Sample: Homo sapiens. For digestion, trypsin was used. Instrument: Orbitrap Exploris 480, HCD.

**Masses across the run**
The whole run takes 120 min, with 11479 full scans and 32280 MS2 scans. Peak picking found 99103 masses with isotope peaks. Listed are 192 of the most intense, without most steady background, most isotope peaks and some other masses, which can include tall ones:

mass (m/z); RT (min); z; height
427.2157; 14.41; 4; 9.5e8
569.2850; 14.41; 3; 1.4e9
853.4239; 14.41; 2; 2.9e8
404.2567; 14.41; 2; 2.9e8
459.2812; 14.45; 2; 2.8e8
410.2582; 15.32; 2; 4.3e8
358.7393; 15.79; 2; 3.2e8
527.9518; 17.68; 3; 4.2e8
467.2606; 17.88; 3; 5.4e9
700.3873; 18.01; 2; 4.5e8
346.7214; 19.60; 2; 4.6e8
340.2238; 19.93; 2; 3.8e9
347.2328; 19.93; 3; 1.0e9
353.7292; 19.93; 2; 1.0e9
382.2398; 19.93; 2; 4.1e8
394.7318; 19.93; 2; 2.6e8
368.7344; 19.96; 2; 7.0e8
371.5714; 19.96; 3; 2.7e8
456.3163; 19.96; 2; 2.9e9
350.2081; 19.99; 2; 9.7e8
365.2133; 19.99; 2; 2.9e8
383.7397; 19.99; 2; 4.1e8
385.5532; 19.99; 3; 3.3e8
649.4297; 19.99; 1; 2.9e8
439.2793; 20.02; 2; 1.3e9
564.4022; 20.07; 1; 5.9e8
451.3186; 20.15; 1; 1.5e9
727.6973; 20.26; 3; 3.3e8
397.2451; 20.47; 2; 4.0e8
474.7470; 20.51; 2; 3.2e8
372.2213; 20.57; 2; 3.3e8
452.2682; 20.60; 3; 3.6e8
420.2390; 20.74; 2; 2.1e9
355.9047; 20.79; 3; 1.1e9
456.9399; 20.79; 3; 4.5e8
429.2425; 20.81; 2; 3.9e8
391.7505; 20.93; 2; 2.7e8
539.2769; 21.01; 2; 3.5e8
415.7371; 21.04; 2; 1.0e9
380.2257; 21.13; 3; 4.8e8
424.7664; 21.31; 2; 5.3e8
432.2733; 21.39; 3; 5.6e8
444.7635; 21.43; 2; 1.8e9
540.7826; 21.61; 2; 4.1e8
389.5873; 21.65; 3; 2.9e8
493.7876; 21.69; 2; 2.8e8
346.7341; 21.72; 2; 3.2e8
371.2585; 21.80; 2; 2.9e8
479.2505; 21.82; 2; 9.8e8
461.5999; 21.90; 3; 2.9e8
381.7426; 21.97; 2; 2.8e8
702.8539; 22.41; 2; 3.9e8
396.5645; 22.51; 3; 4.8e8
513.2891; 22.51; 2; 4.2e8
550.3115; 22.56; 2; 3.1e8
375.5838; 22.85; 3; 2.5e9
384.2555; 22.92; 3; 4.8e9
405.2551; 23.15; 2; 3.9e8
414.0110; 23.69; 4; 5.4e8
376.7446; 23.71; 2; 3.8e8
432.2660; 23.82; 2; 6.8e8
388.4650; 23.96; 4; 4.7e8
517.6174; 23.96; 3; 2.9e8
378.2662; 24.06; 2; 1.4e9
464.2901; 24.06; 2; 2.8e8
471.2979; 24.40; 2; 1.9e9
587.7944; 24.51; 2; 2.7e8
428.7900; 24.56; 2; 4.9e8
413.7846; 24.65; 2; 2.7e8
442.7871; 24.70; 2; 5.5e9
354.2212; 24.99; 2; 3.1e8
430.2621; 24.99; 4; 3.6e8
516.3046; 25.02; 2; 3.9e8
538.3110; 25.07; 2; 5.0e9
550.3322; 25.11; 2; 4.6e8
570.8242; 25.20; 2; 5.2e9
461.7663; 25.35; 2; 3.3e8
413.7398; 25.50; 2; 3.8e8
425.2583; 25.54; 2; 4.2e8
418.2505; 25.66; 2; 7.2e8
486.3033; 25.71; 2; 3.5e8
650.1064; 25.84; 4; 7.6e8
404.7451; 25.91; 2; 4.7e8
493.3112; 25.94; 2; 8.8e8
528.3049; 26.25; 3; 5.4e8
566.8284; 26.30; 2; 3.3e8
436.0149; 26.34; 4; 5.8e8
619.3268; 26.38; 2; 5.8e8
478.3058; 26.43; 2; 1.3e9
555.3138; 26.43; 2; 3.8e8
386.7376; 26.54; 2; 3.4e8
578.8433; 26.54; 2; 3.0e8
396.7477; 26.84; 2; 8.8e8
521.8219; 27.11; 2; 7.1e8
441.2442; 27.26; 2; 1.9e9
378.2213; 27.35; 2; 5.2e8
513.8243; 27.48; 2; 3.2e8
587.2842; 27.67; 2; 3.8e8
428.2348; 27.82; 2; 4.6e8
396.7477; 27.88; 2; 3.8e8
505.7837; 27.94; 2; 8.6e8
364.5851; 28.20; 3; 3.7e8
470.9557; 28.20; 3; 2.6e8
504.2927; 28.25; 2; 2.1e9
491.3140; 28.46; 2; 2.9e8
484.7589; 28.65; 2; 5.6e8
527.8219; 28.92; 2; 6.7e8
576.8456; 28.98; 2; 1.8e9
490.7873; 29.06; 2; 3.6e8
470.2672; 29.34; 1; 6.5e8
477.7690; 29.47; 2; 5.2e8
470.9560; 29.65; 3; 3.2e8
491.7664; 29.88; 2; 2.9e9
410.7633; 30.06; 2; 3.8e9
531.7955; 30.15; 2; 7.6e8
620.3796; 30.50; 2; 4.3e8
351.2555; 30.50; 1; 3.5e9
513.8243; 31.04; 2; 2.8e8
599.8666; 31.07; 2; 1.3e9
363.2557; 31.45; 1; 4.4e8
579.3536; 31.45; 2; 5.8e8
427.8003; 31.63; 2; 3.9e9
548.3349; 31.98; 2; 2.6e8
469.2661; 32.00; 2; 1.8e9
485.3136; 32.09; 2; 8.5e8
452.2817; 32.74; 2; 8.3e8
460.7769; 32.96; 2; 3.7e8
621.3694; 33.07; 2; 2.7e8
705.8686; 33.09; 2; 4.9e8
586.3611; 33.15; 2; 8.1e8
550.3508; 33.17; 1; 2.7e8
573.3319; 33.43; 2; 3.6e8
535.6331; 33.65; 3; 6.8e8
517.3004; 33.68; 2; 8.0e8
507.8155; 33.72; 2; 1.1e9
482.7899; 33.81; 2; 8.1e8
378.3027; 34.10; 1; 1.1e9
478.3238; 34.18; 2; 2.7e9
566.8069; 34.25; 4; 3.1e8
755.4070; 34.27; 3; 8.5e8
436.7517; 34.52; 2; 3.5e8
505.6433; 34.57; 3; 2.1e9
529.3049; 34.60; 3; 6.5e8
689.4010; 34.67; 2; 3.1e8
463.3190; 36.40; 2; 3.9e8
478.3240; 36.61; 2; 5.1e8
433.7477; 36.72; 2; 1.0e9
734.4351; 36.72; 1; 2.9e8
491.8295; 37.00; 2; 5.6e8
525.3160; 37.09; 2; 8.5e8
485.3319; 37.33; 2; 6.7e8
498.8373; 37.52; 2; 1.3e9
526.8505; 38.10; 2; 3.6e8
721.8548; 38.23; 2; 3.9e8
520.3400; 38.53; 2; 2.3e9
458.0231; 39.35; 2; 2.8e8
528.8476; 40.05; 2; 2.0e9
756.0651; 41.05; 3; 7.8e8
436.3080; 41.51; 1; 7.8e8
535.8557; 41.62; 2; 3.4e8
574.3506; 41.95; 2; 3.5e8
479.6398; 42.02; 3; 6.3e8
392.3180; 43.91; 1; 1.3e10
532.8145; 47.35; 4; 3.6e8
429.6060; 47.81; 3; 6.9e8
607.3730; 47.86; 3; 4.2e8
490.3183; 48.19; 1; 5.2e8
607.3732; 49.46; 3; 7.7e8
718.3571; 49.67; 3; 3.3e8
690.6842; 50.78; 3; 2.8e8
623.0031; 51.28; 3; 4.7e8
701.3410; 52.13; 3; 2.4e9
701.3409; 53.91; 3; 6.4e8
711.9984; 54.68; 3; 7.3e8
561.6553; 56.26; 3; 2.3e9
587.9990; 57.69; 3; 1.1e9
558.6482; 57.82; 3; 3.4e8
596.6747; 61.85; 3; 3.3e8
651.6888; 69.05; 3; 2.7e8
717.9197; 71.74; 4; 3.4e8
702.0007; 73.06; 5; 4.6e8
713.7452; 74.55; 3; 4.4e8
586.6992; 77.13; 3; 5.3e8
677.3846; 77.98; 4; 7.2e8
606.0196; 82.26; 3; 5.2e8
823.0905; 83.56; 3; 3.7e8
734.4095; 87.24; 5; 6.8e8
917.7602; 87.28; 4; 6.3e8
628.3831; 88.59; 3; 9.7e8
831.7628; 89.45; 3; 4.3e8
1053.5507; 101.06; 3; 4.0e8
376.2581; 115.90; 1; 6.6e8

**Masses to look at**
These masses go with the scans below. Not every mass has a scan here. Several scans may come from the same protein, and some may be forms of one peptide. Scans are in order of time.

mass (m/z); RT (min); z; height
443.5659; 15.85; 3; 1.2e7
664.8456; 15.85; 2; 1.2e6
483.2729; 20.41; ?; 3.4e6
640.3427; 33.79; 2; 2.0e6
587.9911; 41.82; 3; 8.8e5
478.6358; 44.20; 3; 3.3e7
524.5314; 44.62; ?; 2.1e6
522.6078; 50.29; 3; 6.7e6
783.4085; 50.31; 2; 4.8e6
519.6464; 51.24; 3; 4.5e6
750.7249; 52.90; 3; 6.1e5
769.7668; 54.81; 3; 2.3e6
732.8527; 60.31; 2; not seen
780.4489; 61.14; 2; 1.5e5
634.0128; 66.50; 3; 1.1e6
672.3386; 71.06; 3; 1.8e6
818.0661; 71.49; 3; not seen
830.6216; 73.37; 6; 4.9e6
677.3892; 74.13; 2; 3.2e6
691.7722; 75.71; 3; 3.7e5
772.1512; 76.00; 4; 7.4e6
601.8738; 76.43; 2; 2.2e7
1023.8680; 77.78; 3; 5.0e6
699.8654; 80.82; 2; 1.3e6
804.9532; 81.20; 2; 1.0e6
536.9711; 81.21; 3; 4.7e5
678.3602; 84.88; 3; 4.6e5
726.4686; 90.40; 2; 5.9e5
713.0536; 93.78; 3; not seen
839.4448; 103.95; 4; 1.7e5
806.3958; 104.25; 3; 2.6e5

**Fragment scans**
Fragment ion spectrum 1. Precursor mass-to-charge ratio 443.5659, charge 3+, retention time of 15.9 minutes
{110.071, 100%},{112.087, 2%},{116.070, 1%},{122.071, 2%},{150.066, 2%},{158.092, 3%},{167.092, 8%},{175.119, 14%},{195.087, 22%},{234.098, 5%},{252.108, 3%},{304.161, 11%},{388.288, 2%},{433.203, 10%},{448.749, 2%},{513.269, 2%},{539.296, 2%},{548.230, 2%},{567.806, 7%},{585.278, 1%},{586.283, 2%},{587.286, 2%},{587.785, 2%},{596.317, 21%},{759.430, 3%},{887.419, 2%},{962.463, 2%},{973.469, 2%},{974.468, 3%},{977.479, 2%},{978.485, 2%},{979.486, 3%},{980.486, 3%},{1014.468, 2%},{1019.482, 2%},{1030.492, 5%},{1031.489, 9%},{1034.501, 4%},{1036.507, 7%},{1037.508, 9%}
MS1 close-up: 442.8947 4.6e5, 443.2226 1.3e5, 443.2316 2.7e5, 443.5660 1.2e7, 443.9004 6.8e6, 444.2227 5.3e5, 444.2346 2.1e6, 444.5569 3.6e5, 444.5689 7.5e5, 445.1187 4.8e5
Peak identities: y1 +R at 175.12, y2 +E at 304.16, y3 +E at 433.20, y4 +D at 548.23, y6²⁺ +PK[TMTpro] at 539.30, y7²⁺ +G at 567.81, y8²⁺ +G at 596.32, b2 +HG at 195.09, b3 +G at 252.11, b6²⁺ +PK[TMTpro]D at 448.75, b7²⁺ +E at 513.27, y1-NH3 at 158.09, b3-H2O at 234.10, a2 at 167.09, H immonium at 110.07, R-NH3 immonium at 112.09
Possible peptides: {"HGGPK[TMTpro]DEER": 0.99}

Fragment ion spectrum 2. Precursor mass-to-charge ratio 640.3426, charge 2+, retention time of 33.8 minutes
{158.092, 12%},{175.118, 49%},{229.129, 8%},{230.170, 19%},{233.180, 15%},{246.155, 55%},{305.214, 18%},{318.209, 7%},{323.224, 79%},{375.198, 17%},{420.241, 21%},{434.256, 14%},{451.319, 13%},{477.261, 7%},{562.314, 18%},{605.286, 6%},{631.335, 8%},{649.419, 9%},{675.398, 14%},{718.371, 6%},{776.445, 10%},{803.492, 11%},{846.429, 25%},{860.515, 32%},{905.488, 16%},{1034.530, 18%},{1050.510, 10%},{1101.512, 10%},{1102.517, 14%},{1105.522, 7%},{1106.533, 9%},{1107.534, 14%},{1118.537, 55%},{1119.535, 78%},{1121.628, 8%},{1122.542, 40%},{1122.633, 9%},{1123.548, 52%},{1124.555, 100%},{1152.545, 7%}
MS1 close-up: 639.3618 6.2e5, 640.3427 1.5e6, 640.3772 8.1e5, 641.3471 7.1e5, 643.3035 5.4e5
Peak identities: y1 +R at 175.12, y2 +A at 246.16, y3 +E at 375.20, y5 +TE at 605.29, y6 +L at 718.37, y7 +Q at 846.43, b1 +[TMTpro]-E at 434.26, b2 +Q at 562.31, b3 +L at 675.40, b4 +T at 776.45, b5 +E at 905.49, b6 +E at 1034.53, y1-NH3 at 158.09, y2-NH3 at 229.13, precursor-H2O²⁺ at 631.34, intact tag at 305.21
Possible peptides: {"[TMTpro]-EQLTEEAR": 0.99}

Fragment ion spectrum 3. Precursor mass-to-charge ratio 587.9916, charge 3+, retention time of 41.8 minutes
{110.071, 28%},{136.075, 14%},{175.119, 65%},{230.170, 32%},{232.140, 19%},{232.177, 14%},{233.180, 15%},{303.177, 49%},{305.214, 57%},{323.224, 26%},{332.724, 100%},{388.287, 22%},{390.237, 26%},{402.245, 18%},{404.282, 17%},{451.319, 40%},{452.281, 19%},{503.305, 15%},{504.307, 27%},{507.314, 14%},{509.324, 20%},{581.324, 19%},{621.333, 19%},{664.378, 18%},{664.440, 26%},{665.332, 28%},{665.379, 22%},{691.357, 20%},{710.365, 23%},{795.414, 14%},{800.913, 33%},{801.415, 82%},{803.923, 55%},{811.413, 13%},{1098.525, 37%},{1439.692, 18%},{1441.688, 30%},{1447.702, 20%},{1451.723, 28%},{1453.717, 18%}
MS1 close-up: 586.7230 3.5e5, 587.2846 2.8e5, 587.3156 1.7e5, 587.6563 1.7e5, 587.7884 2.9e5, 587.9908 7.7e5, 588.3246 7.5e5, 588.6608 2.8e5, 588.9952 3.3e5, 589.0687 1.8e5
Peak identities: y1 +K[TMTpro] at 451.32, y3 +GR at 664.44, y3²⁺ at 332.72, y4²⁺ +D at 390.24, b1 +[TMTpro]-F at 452.28, b2 +E at 581.32, b3 +E at 710.37, b4 +T at 811.41, b7 +TAD at 1098.53, intact tag at 305.21
Possible peptides: {"[TMTpro]-FEETTADGRK[TMTpro]": 0.99}

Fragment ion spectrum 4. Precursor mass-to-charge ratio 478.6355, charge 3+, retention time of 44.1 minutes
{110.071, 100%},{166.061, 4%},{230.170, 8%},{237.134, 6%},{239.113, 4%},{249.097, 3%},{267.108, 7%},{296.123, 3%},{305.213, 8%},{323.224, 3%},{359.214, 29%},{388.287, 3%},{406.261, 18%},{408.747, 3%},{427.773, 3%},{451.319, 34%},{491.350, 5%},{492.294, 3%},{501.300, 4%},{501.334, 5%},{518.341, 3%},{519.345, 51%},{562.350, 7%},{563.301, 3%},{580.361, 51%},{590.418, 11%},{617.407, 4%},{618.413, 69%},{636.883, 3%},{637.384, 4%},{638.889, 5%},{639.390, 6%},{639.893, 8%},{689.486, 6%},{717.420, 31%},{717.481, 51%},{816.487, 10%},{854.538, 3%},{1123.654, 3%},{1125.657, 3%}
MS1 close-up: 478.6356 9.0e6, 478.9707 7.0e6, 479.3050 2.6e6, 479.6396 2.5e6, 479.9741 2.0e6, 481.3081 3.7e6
Peak identities: y1 +K[TMTpro] at 451.32, y2 +E at 580.36, y3 +H at 717.42, y3²⁺ at 359.21, y4 +V at 816.49, y4²⁺ at 408.75, b1 +[TMTpro]-T at 406.26, b2 +L at 519.35, b3 +V at 618.41, b4 +V at 717.48, b5 +H at 854.54, b5²⁺ at 427.77, b6²⁺ +E at 492.29, y2-H2O at 562.35, b2-H2O at 501.33, a2 at 491.35, a3 at 590.42, a4 at 689.49, internal VH at 237.13, internal HE-CO at 239.11, internal HE-H2O at 249.10, internal HE at 267.11, H immonium at 110.07, intact tag at 305.21
Possible peptides: {"[TMTpro]-TLVVHEK[TMTpro]": 0.99}

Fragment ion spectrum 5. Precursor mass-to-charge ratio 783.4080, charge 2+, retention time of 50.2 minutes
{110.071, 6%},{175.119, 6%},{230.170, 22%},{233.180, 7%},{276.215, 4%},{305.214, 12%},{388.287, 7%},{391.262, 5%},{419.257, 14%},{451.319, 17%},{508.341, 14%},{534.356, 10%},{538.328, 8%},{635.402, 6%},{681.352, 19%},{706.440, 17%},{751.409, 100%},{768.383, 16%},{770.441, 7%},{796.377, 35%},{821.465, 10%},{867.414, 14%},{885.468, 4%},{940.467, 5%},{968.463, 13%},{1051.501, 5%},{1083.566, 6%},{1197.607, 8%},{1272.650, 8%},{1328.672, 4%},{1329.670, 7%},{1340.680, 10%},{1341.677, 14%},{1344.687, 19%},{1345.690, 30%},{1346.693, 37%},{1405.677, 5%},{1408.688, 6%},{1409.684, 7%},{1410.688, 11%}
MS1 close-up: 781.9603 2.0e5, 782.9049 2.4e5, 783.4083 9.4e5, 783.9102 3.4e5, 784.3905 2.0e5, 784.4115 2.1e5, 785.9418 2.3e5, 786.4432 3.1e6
Peak identities: y1 +K[TMTpro] at 451.32, y4 +ATM[Oxidation] at 770.44, y5 +D at 885.47, b1 +[TMTpro]-N at 419.26, b3 +FD at 681.35, b4 +D at 796.38, b5 +A at 867.41, b6 +T at 968.46, y2-CH4SO at 534.36, y3-CH4SO at 635.40, y4-CH4SO at 706.44, y5-CH4SO at 821.47, y7-CH4SO at 1083.57, b7-CH4SO at 1051.50, a1 at 391.26, a2 at 538.33, a4 at 768.38, a6 at 940.47, precursor-CH4SO²⁺ at 751.41, intact tag at 305.21
Possible peptides: {"[TMTpro]-NFDDATM[Oxidation]K[TMTpro]": 0.99}

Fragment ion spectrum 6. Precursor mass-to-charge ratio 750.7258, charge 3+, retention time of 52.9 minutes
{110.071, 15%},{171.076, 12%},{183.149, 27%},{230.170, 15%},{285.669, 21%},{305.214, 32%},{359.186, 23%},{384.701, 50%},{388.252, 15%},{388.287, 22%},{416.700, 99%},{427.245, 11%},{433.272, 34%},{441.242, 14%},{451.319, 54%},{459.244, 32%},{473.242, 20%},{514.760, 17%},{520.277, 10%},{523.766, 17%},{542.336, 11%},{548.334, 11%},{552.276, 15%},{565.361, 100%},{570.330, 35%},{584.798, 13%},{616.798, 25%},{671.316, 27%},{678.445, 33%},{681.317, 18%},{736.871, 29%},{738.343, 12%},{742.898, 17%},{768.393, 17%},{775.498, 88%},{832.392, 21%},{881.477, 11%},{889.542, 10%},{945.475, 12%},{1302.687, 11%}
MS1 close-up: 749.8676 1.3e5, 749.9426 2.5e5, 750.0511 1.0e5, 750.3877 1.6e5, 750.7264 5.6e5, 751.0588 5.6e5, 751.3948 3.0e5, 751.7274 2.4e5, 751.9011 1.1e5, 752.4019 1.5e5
Peak identities: y1 +K[TMTpro] at 451.32, y2 +N at 565.36, y3 +L at 678.45, y4 +P at 775.50, y4²⁺ at 388.25, y5 +N at 889.54, b1 +[TMTpro]-Q at 433.27, b2 +H at 570.33, b2²⁺ at 285.67, b3²⁺ +M[Oxidation] at 359.19, b4 +D at 832.39, b4²⁺ at 416.70, b5 +I at 945.48, b5²⁺ at 473.24, b6²⁺ +T at 523.77, b7²⁺ +G at 552.28, b8²⁺ +E at 616.80, b9²⁺ +E at 681.32, b10²⁺ +N at 738.34, y2-NH3 at 548.33, b4-CH4SO at 768.39, b5-CH4SO at 881.48, b6-H2O²⁺ at 514.76, a2 at 542.34, H immonium at 110.07, intact tag at 305.21
Possible peptides: {"[TMTpro]-QHM[Oxidation]DITGEENPLNK[TMTpro]": 0.99}

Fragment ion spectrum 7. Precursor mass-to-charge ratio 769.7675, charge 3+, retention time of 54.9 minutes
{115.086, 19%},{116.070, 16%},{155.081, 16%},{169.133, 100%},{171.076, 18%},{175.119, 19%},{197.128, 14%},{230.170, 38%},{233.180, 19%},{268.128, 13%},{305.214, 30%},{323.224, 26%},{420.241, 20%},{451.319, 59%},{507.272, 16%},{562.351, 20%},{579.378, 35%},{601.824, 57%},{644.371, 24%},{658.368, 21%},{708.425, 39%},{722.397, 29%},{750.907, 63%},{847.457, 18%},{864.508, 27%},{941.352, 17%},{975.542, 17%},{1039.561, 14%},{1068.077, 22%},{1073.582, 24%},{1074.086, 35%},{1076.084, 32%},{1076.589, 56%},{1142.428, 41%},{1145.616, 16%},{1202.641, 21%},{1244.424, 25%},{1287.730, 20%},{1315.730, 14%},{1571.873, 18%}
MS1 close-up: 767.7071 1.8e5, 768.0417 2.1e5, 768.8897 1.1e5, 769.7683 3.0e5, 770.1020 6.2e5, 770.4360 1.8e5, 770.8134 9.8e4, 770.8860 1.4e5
Peak identities: y1 +K[TMTpro] at 451.32, y2 +Q at 579.38, y3 +E at 708.43, y5 +GV at 864.51, b4 at 847.46, b7 +LGQ at 1145.62, b8 +G at 1202.64, b8²⁺ at 601.82, b9 +L at 1315.73, b9²⁺ at 658.37, b10²⁺ +Q at 722.40, b11²⁺ +G at 750.91, y2-NH3 at 562.35, y6-NH3 at 975.54, y12-H2O at 1571.87, a9 at 1287.73, intact tag at 305.21
Possible peptides: {"[TMTpro]-QREELGQGLQGVEQK[TMTpro]": 0.99}

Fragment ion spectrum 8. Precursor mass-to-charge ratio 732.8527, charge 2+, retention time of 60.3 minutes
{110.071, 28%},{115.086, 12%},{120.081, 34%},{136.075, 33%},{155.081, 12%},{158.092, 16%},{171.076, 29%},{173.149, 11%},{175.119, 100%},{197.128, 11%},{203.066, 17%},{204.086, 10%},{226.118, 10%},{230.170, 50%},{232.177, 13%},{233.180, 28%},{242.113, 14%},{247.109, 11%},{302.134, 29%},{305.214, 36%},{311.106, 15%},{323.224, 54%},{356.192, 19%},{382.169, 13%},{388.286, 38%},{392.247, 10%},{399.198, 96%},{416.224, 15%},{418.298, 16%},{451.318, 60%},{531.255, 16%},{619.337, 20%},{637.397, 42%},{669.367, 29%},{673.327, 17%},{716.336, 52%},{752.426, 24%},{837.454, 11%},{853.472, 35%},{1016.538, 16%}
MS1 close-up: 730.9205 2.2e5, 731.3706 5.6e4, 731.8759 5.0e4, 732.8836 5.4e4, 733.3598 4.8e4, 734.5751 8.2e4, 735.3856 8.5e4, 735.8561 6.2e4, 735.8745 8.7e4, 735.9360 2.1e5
Peak identities: y1 +K[TMTpro] at 451.32, y2 +W at 637.40, y3 +D at 752.43, y4 +T at 853.47, y5 +Y at 1016.54, b2 +SD at 203.07, b3 +V at 302.13, Y immonium at 136.08, intact tag at 305.21
Possible peptides: {"SDVM[Oxidation]YTDWK[TMTpro]": 0.99}

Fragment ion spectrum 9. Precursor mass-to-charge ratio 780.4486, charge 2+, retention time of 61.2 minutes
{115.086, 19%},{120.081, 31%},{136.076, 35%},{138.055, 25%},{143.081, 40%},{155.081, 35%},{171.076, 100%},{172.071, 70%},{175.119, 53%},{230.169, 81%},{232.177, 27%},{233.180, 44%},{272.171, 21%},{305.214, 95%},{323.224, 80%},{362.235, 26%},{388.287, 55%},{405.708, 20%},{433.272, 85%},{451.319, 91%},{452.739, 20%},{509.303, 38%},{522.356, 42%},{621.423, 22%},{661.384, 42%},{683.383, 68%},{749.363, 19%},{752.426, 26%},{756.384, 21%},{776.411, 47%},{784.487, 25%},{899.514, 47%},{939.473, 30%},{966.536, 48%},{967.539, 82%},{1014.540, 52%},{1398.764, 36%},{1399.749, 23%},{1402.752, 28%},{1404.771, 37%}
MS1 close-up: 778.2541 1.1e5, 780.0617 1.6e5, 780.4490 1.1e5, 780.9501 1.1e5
Peak identities: y1 +K[TMTpro] at 451.32, y2 +A at 522.36, y3 +V at 621.42, y4 +Y at 784.49, y5 +D at 899.51, y6 +N[Deamidated] at 1014.54, b1 +[TMTpro]-Q at 433.27, b3 +IN[Deamidated] at 661.38, b4 +D at 776.41, b5 +Y at 939.47, Y immonium at 136.08, intact tag at 305.21
Possible peptides: {"[TMTpro]-QIN[Deamidated]DYVAK[TMTpro]": 0.99}

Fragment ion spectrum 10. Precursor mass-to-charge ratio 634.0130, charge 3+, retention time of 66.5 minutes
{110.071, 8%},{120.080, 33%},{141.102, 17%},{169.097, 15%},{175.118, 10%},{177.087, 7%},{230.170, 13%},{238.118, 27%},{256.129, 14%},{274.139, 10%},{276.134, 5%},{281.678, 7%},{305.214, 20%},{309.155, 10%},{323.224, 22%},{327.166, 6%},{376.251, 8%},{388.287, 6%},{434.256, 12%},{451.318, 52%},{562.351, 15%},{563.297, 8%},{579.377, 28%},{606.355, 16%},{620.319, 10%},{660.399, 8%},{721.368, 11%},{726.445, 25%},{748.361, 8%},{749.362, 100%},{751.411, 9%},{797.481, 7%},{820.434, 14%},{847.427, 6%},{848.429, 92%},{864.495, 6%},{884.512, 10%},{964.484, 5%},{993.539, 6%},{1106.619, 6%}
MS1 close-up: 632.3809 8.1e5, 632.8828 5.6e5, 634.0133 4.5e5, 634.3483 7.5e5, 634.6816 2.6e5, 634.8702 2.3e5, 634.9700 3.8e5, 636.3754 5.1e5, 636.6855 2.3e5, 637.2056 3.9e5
Peak identities: y1 +K[TMTpro] at 451.32, y2 +Q at 579.38, y3 +F at 726.45, y4 +A at 797.48, y5 +S at 884.51, b1 +[TMTpro]-E at 434.26, b2 +E at 563.30, b3 +G at 620.32, b4 +E at 749.36, b5 +V at 848.43, y2-NH3 at 562.35, y2-NH3²⁺ at 281.68, a4 at 721.37, a5 at 820.43, internal PA-CO at 141.10, internal PA at 169.10, internal PAS-H2O at 238.12, internal PAS at 256.13, internal FQ at 276.13, internal PASA at 327.17, F immonium at 120.08, intact tag at 305.21
Possible peptides: {"[TMTpro]-EEGEVPASAFQK[TMTpro]": 0.99}

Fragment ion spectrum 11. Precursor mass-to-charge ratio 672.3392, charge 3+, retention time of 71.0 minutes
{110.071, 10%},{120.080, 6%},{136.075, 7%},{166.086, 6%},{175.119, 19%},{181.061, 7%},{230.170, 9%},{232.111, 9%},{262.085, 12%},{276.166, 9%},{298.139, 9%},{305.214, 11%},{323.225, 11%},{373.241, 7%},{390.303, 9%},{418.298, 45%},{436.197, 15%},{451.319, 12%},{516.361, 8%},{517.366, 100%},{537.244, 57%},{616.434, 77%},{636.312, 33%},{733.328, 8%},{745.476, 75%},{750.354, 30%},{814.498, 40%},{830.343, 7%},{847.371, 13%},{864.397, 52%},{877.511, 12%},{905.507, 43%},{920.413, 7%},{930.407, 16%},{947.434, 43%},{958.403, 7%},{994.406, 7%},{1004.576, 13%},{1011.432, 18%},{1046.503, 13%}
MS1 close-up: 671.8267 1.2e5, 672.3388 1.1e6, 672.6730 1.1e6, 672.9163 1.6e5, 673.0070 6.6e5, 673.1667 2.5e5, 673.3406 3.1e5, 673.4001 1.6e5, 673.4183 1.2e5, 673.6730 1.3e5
Peak identities: y1 +R at 175.12, y2 +T at 276.17, y3 +C[Carbamidomethyl] at 436.20, y4 +T at 537.24, y5 +V at 636.31, y6 +N at 750.35, y7 +N at 864.40, y8 +M[Oxidation] at 1011.43, b1 +[TMTpro]-L at 418.30, b2 +V at 517.37, b3 +V at 616.43, b4 +E at 745.48, b5 +C[Carbamidomethyl] at 905.51, b6 +V at 1004.58, y6-NH3 at 733.33, y7-NH3 at 847.37, y8-CH4SO at 947.43, y8-NH3 at 994.41, y9-CH4SO at 1046.50, a1 at 390.30, a5 at 877.51, internal M[Oxidation]N at 262.09, intact tag at 305.21
Possible peptides: {"[TMTpro]-LVVEC[Carbamidomethyl]VM[Oxidation]NNVTC[Carbamidomethyl]TR": 0.99}

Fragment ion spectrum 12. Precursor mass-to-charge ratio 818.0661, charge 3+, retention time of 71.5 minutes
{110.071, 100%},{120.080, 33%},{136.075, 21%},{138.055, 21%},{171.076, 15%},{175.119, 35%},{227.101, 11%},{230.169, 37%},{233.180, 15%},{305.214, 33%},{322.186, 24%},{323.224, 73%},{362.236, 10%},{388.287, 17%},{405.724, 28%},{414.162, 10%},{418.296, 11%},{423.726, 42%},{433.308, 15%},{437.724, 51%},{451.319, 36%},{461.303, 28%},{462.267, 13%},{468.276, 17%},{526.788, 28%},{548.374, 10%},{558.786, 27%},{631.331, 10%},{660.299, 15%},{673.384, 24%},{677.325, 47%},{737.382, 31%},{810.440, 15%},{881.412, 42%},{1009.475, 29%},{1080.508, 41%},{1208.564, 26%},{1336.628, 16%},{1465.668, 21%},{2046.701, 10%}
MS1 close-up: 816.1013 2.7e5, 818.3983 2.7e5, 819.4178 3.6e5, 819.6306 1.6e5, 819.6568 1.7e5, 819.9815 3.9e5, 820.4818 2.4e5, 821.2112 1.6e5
Peak identities: y1 +R at 175.12, y2 +F at 322.19, y5 +PEE at 677.33, y7 +GF at 881.41, y8 +Q at 1009.48, y9 +A at 1080.51, y10 +Q at 1208.56, y11 +Q at 1336.63, y12 +E at 1465.67, b1 +[TMTpro]-G at 362.24, b2 +V at 461.30, b4 +M[Oxidation]E at 737.38, b5²⁺ +H at 437.72, b7²⁺ +LE at 558.79, y5-NH3 at 660.30, b4-CH4SO at 673.38, b5-CH4SO at 810.44, a2 at 433.31, internal PE at 227.10, H immonium at 110.07, F immonium at 120.08, intact tag at 305.21
Possible peptides: {"[TMTpro]-GVM[Oxidation]EHLEQQAQGFPEEFR": 0.99}

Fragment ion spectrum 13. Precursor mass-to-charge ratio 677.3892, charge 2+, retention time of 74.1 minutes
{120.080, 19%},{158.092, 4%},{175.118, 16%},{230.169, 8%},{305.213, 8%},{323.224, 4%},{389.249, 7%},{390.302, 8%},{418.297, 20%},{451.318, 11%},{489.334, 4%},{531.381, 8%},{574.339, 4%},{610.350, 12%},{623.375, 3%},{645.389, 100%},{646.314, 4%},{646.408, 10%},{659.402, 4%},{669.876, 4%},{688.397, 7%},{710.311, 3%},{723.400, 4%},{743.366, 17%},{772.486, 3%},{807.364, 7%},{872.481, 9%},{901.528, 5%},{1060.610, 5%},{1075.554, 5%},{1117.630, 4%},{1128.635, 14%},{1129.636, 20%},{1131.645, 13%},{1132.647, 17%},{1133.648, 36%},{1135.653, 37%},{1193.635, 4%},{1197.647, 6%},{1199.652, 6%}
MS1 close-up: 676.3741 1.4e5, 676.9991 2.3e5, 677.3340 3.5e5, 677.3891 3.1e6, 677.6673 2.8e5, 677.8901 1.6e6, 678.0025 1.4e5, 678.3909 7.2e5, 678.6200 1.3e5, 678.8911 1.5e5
Peak identities: y1 +R at 175.12, y3 +TL at 389.25, b1 +[TMTpro]-L at 418.30, b2 +A at 489.33, b4 +SM[Oxidation] at 723.40, y1-NH3 at 158.09, y8-CH4SO at 872.48, b4-CH4SO at 659.40, b5-CH4SO at 772.49, b6-CH4SO at 901.53, a1 at 390.30, precursor-CH4SO²⁺ at 645.39, intact tag at 305.21
Possible peptides: {"[TMTpro]-LASM[Oxidation]LETLR": 0.90}

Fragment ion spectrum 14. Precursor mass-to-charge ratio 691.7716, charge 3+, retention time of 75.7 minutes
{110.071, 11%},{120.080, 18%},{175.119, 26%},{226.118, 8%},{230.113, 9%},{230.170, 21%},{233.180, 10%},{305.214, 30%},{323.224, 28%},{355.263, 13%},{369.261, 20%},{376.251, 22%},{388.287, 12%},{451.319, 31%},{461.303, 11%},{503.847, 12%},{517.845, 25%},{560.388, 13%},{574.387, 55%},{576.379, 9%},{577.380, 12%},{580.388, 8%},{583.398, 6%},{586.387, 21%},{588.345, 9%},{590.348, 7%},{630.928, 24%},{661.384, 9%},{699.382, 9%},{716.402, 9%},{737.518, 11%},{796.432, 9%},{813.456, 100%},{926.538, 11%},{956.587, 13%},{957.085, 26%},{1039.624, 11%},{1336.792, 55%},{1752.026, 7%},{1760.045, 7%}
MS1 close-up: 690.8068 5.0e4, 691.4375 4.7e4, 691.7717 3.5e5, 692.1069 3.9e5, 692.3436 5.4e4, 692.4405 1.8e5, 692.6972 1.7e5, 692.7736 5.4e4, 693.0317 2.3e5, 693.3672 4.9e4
Peak identities: y1 +R at 175.12, y6 at 588.35, y7 +Q at 716.40, y8 +P at 813.46, y9 +I at 926.54, y10 +L at 1039.62, y13 +PSL at 1336.79, b1 +[TMTpro]-K[TMTpro] at 737.52, b1²⁺ at 369.26, b3²⁺ +PS at 461.30, b4²⁺ +L at 517.85, b5²⁺ +L at 574.39, b6²⁺ +I at 630.93, y7-NH3 at 699.38, y8-NH3 at 796.43, internal PQ at 226.12, intact tag at 305.21
Possible peptides: {"[TMTpro]-K[TMTpro]PSLLIPQGSVVAR": 0.99}

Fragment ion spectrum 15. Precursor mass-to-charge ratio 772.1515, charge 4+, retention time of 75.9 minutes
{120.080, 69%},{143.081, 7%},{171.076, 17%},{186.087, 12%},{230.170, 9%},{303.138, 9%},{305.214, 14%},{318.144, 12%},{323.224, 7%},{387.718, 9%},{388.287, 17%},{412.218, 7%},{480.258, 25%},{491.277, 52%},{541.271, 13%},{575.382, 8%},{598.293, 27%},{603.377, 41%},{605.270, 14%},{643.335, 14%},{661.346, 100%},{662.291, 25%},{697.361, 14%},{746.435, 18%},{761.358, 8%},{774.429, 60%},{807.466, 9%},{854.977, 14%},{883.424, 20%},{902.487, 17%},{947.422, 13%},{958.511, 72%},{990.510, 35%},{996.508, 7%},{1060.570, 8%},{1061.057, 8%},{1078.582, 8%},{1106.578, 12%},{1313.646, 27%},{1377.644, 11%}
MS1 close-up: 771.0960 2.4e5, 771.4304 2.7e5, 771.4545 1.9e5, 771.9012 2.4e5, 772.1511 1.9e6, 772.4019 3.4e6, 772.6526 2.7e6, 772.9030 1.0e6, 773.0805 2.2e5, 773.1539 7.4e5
Peak identities: y5 at 605.27, y5²⁺ at 303.14, y6 +G at 662.29, y7 +V at 761.36, y9 +GE at 947.42, y13 at 1377.64, y16²⁺ +P[Oxidation]GK[TMTpro] at 990.51, b2 +[TMTpro]-GE at 491.28, b4 +P[Oxidation]G at 661.35, b5 +L at 774.43, b6 +Q at 902.49, b8 +GF at 1106.58, b11²⁺ +P[Oxidation]GK[TMTpro] at 854.98, y5-CH4SO at 541.27, y6-CH4SO at 598.29, y7-CH4SO at 697.36, y9-CH4SO at 883.42, y10-CH4SO at 996.51, y13-CH4SO at 1313.65, y16-CH4SO²⁺ at 958.51, b4-H2O at 643.34, a5 at 746.44, a8 at 1078.58, internal P[Oxidation]G-CO at 143.08, internal P[Oxidation]G at 171.08, internal QG at 186.09, internal GFP[Oxidation] at 318.14, internal P[Oxidation]GLQ at 412.22, internal P[Oxidation]GK[TMTpro] at 603.38, F immonium at 120.08, intact tag at 305.21
Possible peptides: {"[TMTpro]-GEP[Oxidation]GLQGFP[Oxidation]GK[TMTpro]P[Oxidation]GFLGEVGP[Oxidation]P[Oxidation]GM[Oxidation]R": 0.40}

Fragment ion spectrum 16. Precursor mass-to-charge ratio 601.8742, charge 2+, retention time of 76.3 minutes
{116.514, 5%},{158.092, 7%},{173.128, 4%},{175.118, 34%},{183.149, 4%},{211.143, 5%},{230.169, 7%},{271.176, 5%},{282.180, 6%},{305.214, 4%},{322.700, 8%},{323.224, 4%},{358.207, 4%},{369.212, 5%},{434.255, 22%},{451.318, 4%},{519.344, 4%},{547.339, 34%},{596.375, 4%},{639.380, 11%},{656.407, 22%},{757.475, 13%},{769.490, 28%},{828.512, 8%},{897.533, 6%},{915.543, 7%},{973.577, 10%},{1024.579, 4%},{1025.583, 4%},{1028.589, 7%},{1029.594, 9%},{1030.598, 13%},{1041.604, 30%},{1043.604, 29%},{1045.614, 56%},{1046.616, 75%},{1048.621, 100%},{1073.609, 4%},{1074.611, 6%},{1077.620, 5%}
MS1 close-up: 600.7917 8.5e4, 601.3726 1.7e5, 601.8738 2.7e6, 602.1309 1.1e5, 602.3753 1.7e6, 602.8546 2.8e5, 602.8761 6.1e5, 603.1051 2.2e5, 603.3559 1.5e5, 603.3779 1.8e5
Peak identities: y1 +R at 175.12, y6 at 656.41, y7 +I at 769.49, b1 +[TMTpro]-E at 434.26, b2 +I at 547.34, b4 +PL at 757.48, b5 +A at 828.51, b6 +S at 915.54, y1-NH3 at 158.09, y2-NH3 at 271.18, y3-NH3 at 358.21, y6-NH3 at 639.38, b6-H2O at 897.53, a2 at 519.34, internal PLA at 282.18, internal PLAS at 369.21, intact tag at 305.21
Possible peptides: {"[TMTpro]-EIPLASLR": 0.99}

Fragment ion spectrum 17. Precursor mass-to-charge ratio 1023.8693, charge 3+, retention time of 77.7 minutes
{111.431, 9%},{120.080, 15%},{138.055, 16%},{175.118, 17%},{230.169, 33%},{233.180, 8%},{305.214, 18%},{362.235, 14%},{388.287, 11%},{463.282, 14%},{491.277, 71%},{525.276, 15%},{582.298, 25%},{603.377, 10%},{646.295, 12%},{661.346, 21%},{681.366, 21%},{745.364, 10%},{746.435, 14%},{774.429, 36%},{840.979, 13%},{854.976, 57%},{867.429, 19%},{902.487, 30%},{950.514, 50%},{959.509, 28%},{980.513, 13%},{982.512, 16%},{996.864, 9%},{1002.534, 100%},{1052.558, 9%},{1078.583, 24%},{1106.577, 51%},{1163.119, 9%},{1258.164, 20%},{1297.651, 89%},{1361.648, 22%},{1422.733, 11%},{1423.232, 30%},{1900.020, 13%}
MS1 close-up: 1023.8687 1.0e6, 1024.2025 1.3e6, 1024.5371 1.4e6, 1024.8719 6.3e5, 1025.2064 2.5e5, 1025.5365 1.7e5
Peak identities: y1 +R at 175.12, y6 at 646.30, y7 +V at 745.36, y13 at 1361.65, y16²⁺ +P[Oxidation]GK[TMTpro] at 982.51, b1 +[TMTpro]-G at 362.24, b2 +E at 491.28, b4 +P[Oxidation]G at 661.35, b5 +L at 774.43, b6 +Q at 902.49, b7 +G at 959.51, b8 +F at 1106.58, b11²⁺ +P[Oxidation]GK[TMTpro] at 854.98, b17²⁺ at 1163.12, y5-CH4SO at 525.28, y6-CH4SO at 582.30, y7-CH4SO at 681.37, y9-CH4SO at 867.43, y10-CH4SO at 980.51, y13-CH4SO at 1297.65, y16-CH4SO at 1900.02, y16-CH4SO²⁺ at 950.51, a2 at 463.28, a5 at 746.44, a8 at 1078.58, precursor-CH4SO³⁺ at 1002.53, internal P[Oxidation]GK[TMTpro] at 603.38, F immonium at 120.08, intact tag at 305.21
Possible peptides: {"[TMTpro]-GEP[Oxidation]GLQGFP[Oxidation]GK[TMTpro]P[Oxidation]GFLGEVGPP[Oxidation]GM[Oxidation]R": 0.25, "[TMTpro]-GEP[Oxidation]GLQGFP[Oxidation]GK[TMTpro]P[Oxidation]GFLGEVGP[Oxidation]P[Oxidation]GMR": 0.10}
Too few site-determining ions to place the modification firmly.

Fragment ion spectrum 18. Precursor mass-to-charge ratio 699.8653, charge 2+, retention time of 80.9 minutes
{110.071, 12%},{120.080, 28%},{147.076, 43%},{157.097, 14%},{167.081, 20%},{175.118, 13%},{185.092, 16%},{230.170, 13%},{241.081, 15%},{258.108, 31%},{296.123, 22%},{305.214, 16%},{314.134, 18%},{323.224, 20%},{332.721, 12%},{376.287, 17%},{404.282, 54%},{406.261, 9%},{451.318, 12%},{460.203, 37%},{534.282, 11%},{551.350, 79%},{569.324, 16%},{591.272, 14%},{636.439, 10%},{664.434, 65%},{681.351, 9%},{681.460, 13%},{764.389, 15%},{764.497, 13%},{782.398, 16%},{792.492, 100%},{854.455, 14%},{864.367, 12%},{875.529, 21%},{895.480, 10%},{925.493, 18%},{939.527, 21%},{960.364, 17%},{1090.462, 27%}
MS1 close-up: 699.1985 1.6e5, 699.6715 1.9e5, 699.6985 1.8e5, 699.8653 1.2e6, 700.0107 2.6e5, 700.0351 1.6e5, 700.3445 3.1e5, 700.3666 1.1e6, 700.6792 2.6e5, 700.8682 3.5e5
Peak identities: y1 +Q at 147.08, y4 +PSE at 460.20, b1 +[TMTpro]-V at 404.28, b2 +F at 551.35, b3 +L at 664.43, b4 +Q at 792.49, b5 +M[Oxidation] at 939.53, y2-H2O at 258.11, b5-CH4SO at 875.53, a1 at 376.29, a3 at 636.44, a4 at 764.50, internal PS-CO at 157.10, internal PS-H2O at 167.08, internal PS at 185.09, internal PSE-H2O at 296.12, internal PSE at 314.13, F immonium at 120.08, intact tag at 305.21
Possible peptides: {"[TMTpro]-VFLQM[Oxidation]PSEQ": 0.99}

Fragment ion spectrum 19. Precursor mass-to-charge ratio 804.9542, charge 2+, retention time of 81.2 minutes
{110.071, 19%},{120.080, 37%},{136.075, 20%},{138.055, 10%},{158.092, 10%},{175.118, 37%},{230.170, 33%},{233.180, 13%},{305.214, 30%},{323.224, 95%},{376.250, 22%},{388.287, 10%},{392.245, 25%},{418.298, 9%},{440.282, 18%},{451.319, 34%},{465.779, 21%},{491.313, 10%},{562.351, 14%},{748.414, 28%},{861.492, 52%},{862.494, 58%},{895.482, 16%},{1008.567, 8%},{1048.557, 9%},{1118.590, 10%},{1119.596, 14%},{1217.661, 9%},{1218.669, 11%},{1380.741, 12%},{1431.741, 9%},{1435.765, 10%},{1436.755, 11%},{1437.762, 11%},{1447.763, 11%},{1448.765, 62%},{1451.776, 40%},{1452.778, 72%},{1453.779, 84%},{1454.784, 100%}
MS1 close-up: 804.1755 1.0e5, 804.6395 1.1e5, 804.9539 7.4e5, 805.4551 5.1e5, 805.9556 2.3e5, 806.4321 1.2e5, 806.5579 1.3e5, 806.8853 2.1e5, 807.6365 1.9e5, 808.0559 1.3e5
Peak identities: y1 +R at 175.12, y7 at 861.49, y10 +AAD at 1118.59, y11 +V at 1217.66, b1 +[TMTpro]-S at 392.25, b2 +V at 491.31, b3 +A at 562.35, b5 +AD at 748.41, b6 +F at 895.48, b7 +I at 1008.57, y1-NH3 at 158.09, b8-NH3 at 1119.60, F immonium at 120.08, intact tag at 305.21, y7+i at 862.49, y11+i at 1218.67
Possible peptides: {"[TMTpro]-SVAADFIQQGIR": 0.99}

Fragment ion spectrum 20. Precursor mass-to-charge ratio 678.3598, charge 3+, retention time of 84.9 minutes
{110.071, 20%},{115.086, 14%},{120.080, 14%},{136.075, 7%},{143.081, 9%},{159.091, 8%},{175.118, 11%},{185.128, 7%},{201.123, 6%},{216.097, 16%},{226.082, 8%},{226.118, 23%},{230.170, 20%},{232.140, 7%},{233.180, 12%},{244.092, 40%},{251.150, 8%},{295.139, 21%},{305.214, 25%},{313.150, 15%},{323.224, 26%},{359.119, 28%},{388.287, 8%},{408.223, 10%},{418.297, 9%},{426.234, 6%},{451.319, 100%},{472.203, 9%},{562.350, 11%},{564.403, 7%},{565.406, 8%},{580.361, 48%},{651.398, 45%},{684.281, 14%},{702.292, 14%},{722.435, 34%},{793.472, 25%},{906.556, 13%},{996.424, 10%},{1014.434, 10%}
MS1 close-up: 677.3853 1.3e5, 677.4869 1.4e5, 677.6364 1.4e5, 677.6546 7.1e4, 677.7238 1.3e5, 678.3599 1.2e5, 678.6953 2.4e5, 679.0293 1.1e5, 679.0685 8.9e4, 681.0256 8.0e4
Peak identities: y1 +K[TMTpro] at 451.32, y2 +E at 580.36, y3 +A at 651.40, y4 +A at 722.44, y5 +A at 793.47, y6 +L at 906.56, b2 +NE at 244.09, b3 +D at 359.12, b4 +I at 472.20, b6 +TE at 702.29, b9 +PQS at 1014.43, y2-H2O at 562.35, b2-H2O at 226.08, b6-H2O at 684.28, b9-H2O at 996.42, a2 at 216.10, internal AA-CO at 115.09, internal AA at 143.08, internal LA at 185.13, internal SI at 201.12, internal PQ at 226.12, internal PQS-H2O at 295.14, internal PQS at 313.15, internal PQSI at 426.23, intact tag at 305.21
Possible peptides: {"NEDITEPQSILAAAEK[TMTpro]": 0.99}

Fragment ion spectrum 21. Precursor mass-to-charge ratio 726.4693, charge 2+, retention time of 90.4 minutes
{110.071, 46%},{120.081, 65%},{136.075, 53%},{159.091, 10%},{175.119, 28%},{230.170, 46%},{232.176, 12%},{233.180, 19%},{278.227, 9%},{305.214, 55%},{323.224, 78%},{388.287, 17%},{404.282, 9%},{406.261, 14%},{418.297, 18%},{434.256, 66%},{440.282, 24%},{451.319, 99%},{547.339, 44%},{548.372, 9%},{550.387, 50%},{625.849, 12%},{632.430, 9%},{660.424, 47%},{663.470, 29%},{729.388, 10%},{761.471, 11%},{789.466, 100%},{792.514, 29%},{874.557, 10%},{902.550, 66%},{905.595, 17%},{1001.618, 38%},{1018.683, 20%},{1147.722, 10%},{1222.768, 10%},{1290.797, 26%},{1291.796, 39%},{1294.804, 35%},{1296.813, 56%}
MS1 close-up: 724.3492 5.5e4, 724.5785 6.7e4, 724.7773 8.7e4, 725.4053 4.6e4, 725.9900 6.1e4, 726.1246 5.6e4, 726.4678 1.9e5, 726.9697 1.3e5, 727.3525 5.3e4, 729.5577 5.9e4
Peak identities: y1 +K[TMTpro] at 451.32, y2 +V at 550.39, y3 +I at 663.47, y4 +E at 792.51, y5 +L at 905.60, y6 +L at 1018.68, b1 +[TMTpro]-E at 434.26, b2 +L at 547.34, b3 +L at 660.42, b4 +E at 789.47, b5 +I at 902.55, b6 +V at 1001.62, a1 at 406.26, a3 at 632.43, a4 at 761.47, a5 at 874.56, intact tag at 305.21
Possible peptides: {"[TMTpro]-ELLEIVK[TMTpro]": 0.90}

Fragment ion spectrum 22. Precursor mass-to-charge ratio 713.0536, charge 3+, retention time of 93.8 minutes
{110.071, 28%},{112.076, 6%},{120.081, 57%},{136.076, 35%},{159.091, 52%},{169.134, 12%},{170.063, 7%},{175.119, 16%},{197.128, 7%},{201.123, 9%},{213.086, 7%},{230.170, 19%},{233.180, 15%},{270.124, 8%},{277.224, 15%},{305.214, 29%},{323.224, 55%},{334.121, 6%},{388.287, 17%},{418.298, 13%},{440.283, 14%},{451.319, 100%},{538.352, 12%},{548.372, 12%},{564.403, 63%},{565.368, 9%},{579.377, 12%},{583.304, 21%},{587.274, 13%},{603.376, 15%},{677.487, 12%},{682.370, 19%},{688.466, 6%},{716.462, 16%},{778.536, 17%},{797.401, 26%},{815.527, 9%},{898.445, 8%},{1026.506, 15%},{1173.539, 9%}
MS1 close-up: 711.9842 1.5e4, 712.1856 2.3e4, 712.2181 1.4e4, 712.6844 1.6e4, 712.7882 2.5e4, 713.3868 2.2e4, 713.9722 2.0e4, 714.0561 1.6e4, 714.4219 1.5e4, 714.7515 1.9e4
Peak identities: y1 +K[TMTpro] at 451.32, y2 +L at 564.40, y3 +I at 677.49, y4 +T at 778.54, b2 +[TMTpro]-YD at 583.30, b3 +V at 682.37, b4 +D at 797.40, b5 +T at 898.45, b6 +Q at 1026.51, b7 +M[Oxidation] at 1173.54, a1 at 440.28, internal M[Oxidation]W at 334.12, Y immonium at 136.08, W immonium at 159.09, intact tag at 305.21
Possible peptides: {"[TMTpro]-YDVDTQM[Oxidation]WTILK[TMTpro]": 0.99}

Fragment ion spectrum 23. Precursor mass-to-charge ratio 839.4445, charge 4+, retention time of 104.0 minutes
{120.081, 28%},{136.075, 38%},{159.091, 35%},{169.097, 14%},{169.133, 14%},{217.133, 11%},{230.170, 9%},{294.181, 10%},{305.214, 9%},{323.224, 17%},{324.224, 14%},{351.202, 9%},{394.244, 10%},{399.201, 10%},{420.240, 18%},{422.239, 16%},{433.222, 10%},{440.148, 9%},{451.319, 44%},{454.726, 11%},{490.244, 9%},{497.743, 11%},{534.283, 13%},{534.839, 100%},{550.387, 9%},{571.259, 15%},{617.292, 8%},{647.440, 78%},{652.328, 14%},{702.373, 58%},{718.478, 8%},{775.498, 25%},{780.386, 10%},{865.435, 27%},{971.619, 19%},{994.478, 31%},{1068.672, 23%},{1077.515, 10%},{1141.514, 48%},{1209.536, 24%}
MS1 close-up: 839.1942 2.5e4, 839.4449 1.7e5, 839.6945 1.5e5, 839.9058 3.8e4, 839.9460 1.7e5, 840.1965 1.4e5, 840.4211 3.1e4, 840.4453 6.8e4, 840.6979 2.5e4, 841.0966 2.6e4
Peak identities: y1 +K[TMTpro] at 451.32, y2 +V at 550.39, y3 +P at 647.44, y3²⁺ at 324.22, y4 +A at 718.48, y5 +G at 775.50, y7 +PV at 971.62, y8 +P at 1068.67, y8²⁺ at 534.84, b1 +[TMTpro]-N[Deamidated] at 420.24, b3 +GG at 534.28, b5 +PA at 702.37, b6 +Y at 865.44, b7 +E at 994.48, b8 +M[Oxidation] at 1141.51, b8-CH4SO at 1077.52, internal PA at 169.10, internal PPV at 294.18, internal PPVG at 351.20, internal PPVGA at 422.24, internal YEM[Oxidation] at 440.15, internal PAFTAE at 617.29, F immonium at 120.08, Y immonium at 136.08, intact tag at 305.21
Possible peptides: {"[TMTpro]-N[Deamidated]GGPAYEM[Oxidation]PAFTAELTAPFPPVGAPVK[TMTpro]": 0.98}

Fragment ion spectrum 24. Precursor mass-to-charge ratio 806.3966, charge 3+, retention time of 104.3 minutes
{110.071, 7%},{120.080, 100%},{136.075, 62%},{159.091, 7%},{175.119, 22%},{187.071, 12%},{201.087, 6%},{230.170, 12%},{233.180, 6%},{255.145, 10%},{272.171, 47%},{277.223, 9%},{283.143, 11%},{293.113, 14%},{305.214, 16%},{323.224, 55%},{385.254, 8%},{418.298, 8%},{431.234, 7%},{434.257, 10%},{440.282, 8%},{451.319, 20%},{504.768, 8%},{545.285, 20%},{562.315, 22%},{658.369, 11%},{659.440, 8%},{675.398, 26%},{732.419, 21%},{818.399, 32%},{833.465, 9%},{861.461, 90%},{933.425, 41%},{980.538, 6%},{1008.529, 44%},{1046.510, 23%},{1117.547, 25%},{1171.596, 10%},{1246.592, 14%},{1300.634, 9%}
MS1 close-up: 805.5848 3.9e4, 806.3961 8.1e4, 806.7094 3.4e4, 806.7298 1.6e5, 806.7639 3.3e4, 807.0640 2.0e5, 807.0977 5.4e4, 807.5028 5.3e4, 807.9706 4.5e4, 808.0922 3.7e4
Peak identities: y1 +R at 175.12, y2 +P at 272.17, y3 +I at 385.25, y4 +C[Carbamidomethyl] at 545.29, y5 +L at 658.37, y6 +C[Carbamidomethyl] at 818.40, y7 +D at 933.43, y8 +L at 1046.51, y9 +A at 1117.55, y10 +E at 1246.59, b1 +[TMTpro]-E at 434.26, b2 +Q at 562.32, b3 +L at 675.40, b4 +G at 732.42, b5 +E at 861.46, b6 +F at 1008.53, b7 +Y at 1171.60, b8 +E at 1300.63, y2-NH3 at 255.15, a5 at 833.47, a6 at 980.54, internal GE at 187.07, internal EA at 201.09, internal YE at 293.11, F immonium at 120.08, Y immonium at 136.08, intact tag at 305.21
Possible peptides: {"[TMTpro]-EQLGEFYEALDC[Carbamidomethyl]LC[Carbamidomethyl]IPR": 0.99}

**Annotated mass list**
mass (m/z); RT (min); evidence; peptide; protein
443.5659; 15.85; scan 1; HGGPK[TMTpro]DEER; SOD1
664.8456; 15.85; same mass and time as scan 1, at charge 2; HGGPK[TMTpro]DEER; SOD1
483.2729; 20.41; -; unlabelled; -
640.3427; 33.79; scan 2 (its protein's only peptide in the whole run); [TMTpro]-EQLTEEAR; DNAJB11 (rests on one peptide)
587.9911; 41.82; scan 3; [TMTpro]-FEETTADGRK[TMTpro]; FABP5
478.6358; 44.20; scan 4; [TMTpro]-TLVVHEK[TMTpro]; SOD1
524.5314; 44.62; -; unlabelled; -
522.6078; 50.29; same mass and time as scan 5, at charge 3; [TMTpro]-NFDDATM[Oxidation]K[TMTpro]; CNN2
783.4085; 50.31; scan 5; [TMTpro]-NFDDATM[Oxidation]K[TMTpro]; CNN2
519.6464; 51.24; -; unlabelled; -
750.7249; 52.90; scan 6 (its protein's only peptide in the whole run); [TMTpro]-QHM[Oxidation]DITGEENPLNK[TMTpro]; RNPEP (rests on one peptide)
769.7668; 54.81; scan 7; [TMTpro]-QREELGQGLQGVEQK[TMTpro]; CKAP4
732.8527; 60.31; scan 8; SDVM[Oxidation]YTDWK[TMTpro]; ORM2
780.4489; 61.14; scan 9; [TMTpro]-QIN[Deamidated]DYVAK[TMTpro]; SERPINA5
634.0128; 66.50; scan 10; [TMTpro]-EEGEVPASAFQK[TMTpro]; CAVIN3
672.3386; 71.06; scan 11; [TMTpro]-LVVEC[Carbamidomethyl]VM[Oxidation]NNVTC[Carbamidomethyl]TR; FABP5
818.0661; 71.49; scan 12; [TMTpro]-GVM[Oxidation]EHLEQQAQGFPEEFR; SPTB
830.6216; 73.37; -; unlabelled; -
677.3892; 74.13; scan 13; [TMTpro]-LASM[Oxidation]LETLR; CAVIN3
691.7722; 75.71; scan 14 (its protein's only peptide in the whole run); [TMTpro]-K[TMTpro]PSLLIPQGSVVAR; LILRB5 (rests on one peptide)
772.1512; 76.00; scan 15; [TMTpro]-GEP[Oxidation]GLQGFP[Oxidation]GK[TMTpro]P[Oxidation]GFLGEVGP[Oxidation]P[Oxidation]GM[Oxidation]R (only a guess); COL8A1, if the peptide is right
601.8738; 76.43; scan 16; [TMTpro]-EIPLASLR; COL8A1
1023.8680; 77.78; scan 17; [TMTpro]-GEP[Oxidation]GLQGFP[Oxidation]GK[TMTpro]P[Oxidation]GFLGEVGPP[Oxidation]GM[Oxidation]R (only a guess); COL8A1, if the peptide is right
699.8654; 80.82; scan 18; [TMTpro]-VFLQM[Oxidation]PSEQ; COL8A1
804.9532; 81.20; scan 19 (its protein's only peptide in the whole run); [TMTpro]-SVAADFIQQGIR; BDH2 (rests on one peptide)
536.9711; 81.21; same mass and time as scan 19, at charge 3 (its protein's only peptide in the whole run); [TMTpro]-SVAADFIQQGIR; BDH2 (rests on one peptide)
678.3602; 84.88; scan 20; NEDITEPQSILAAAEK[TMTpro]; GSTK1
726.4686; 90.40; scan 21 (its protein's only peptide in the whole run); [TMTpro]-ELLEIVK[TMTpro]; MAT2A (rests on one peptide)
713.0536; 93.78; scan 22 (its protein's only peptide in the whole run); [TMTpro]-YDVDTQM[Oxidation]WTILK[TMTpro]; ATRN (rests on one peptide)
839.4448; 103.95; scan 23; [TMTpro]-N[Deamidated]GGPAYEM[Oxidation]PAFTAELTAPFPPVGAPVK[TMTpro]; COL8A1
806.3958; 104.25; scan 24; [TMTpro]-EQLGEFYEALDC[Carbamidomethyl]LC[Carbamidomethyl]IPR; ORM2

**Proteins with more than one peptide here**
- Scans 1 and 4: 2 peptides of Superoxide dismutase [Cu-Zn] (SOD1, P00441). These scans cover residues 72-80 and 117-123 of its 154 residues.
- Scans 3 and 11: 2 peptides of Fatty acid-binding protein 5 (FABP5, Q01469). These scans cover residues 73-82 and 116-129 of its 135 residues.
- Scans 8 and 24: 2 peptides of Alpha-1-acid glycoprotein 2 (ORM2, P19652). These scans cover residues 154-179 of its 201 residues.
- Scans 10 and 13: 2 peptides of Caveolae-associated protein 3 (CAVIN3, Q969G5). These scans cover residues 32-40 and 129-140 of its 261 residues.
- Scans 16, 18 and 23: 3 peptides of Collagen alpha-1(VIII) chain (COL8A1, P27658). These scans cover residues 110-117, 608-634 and 714-722 of its 744 residues. Scans 15 and 17 may belong here too.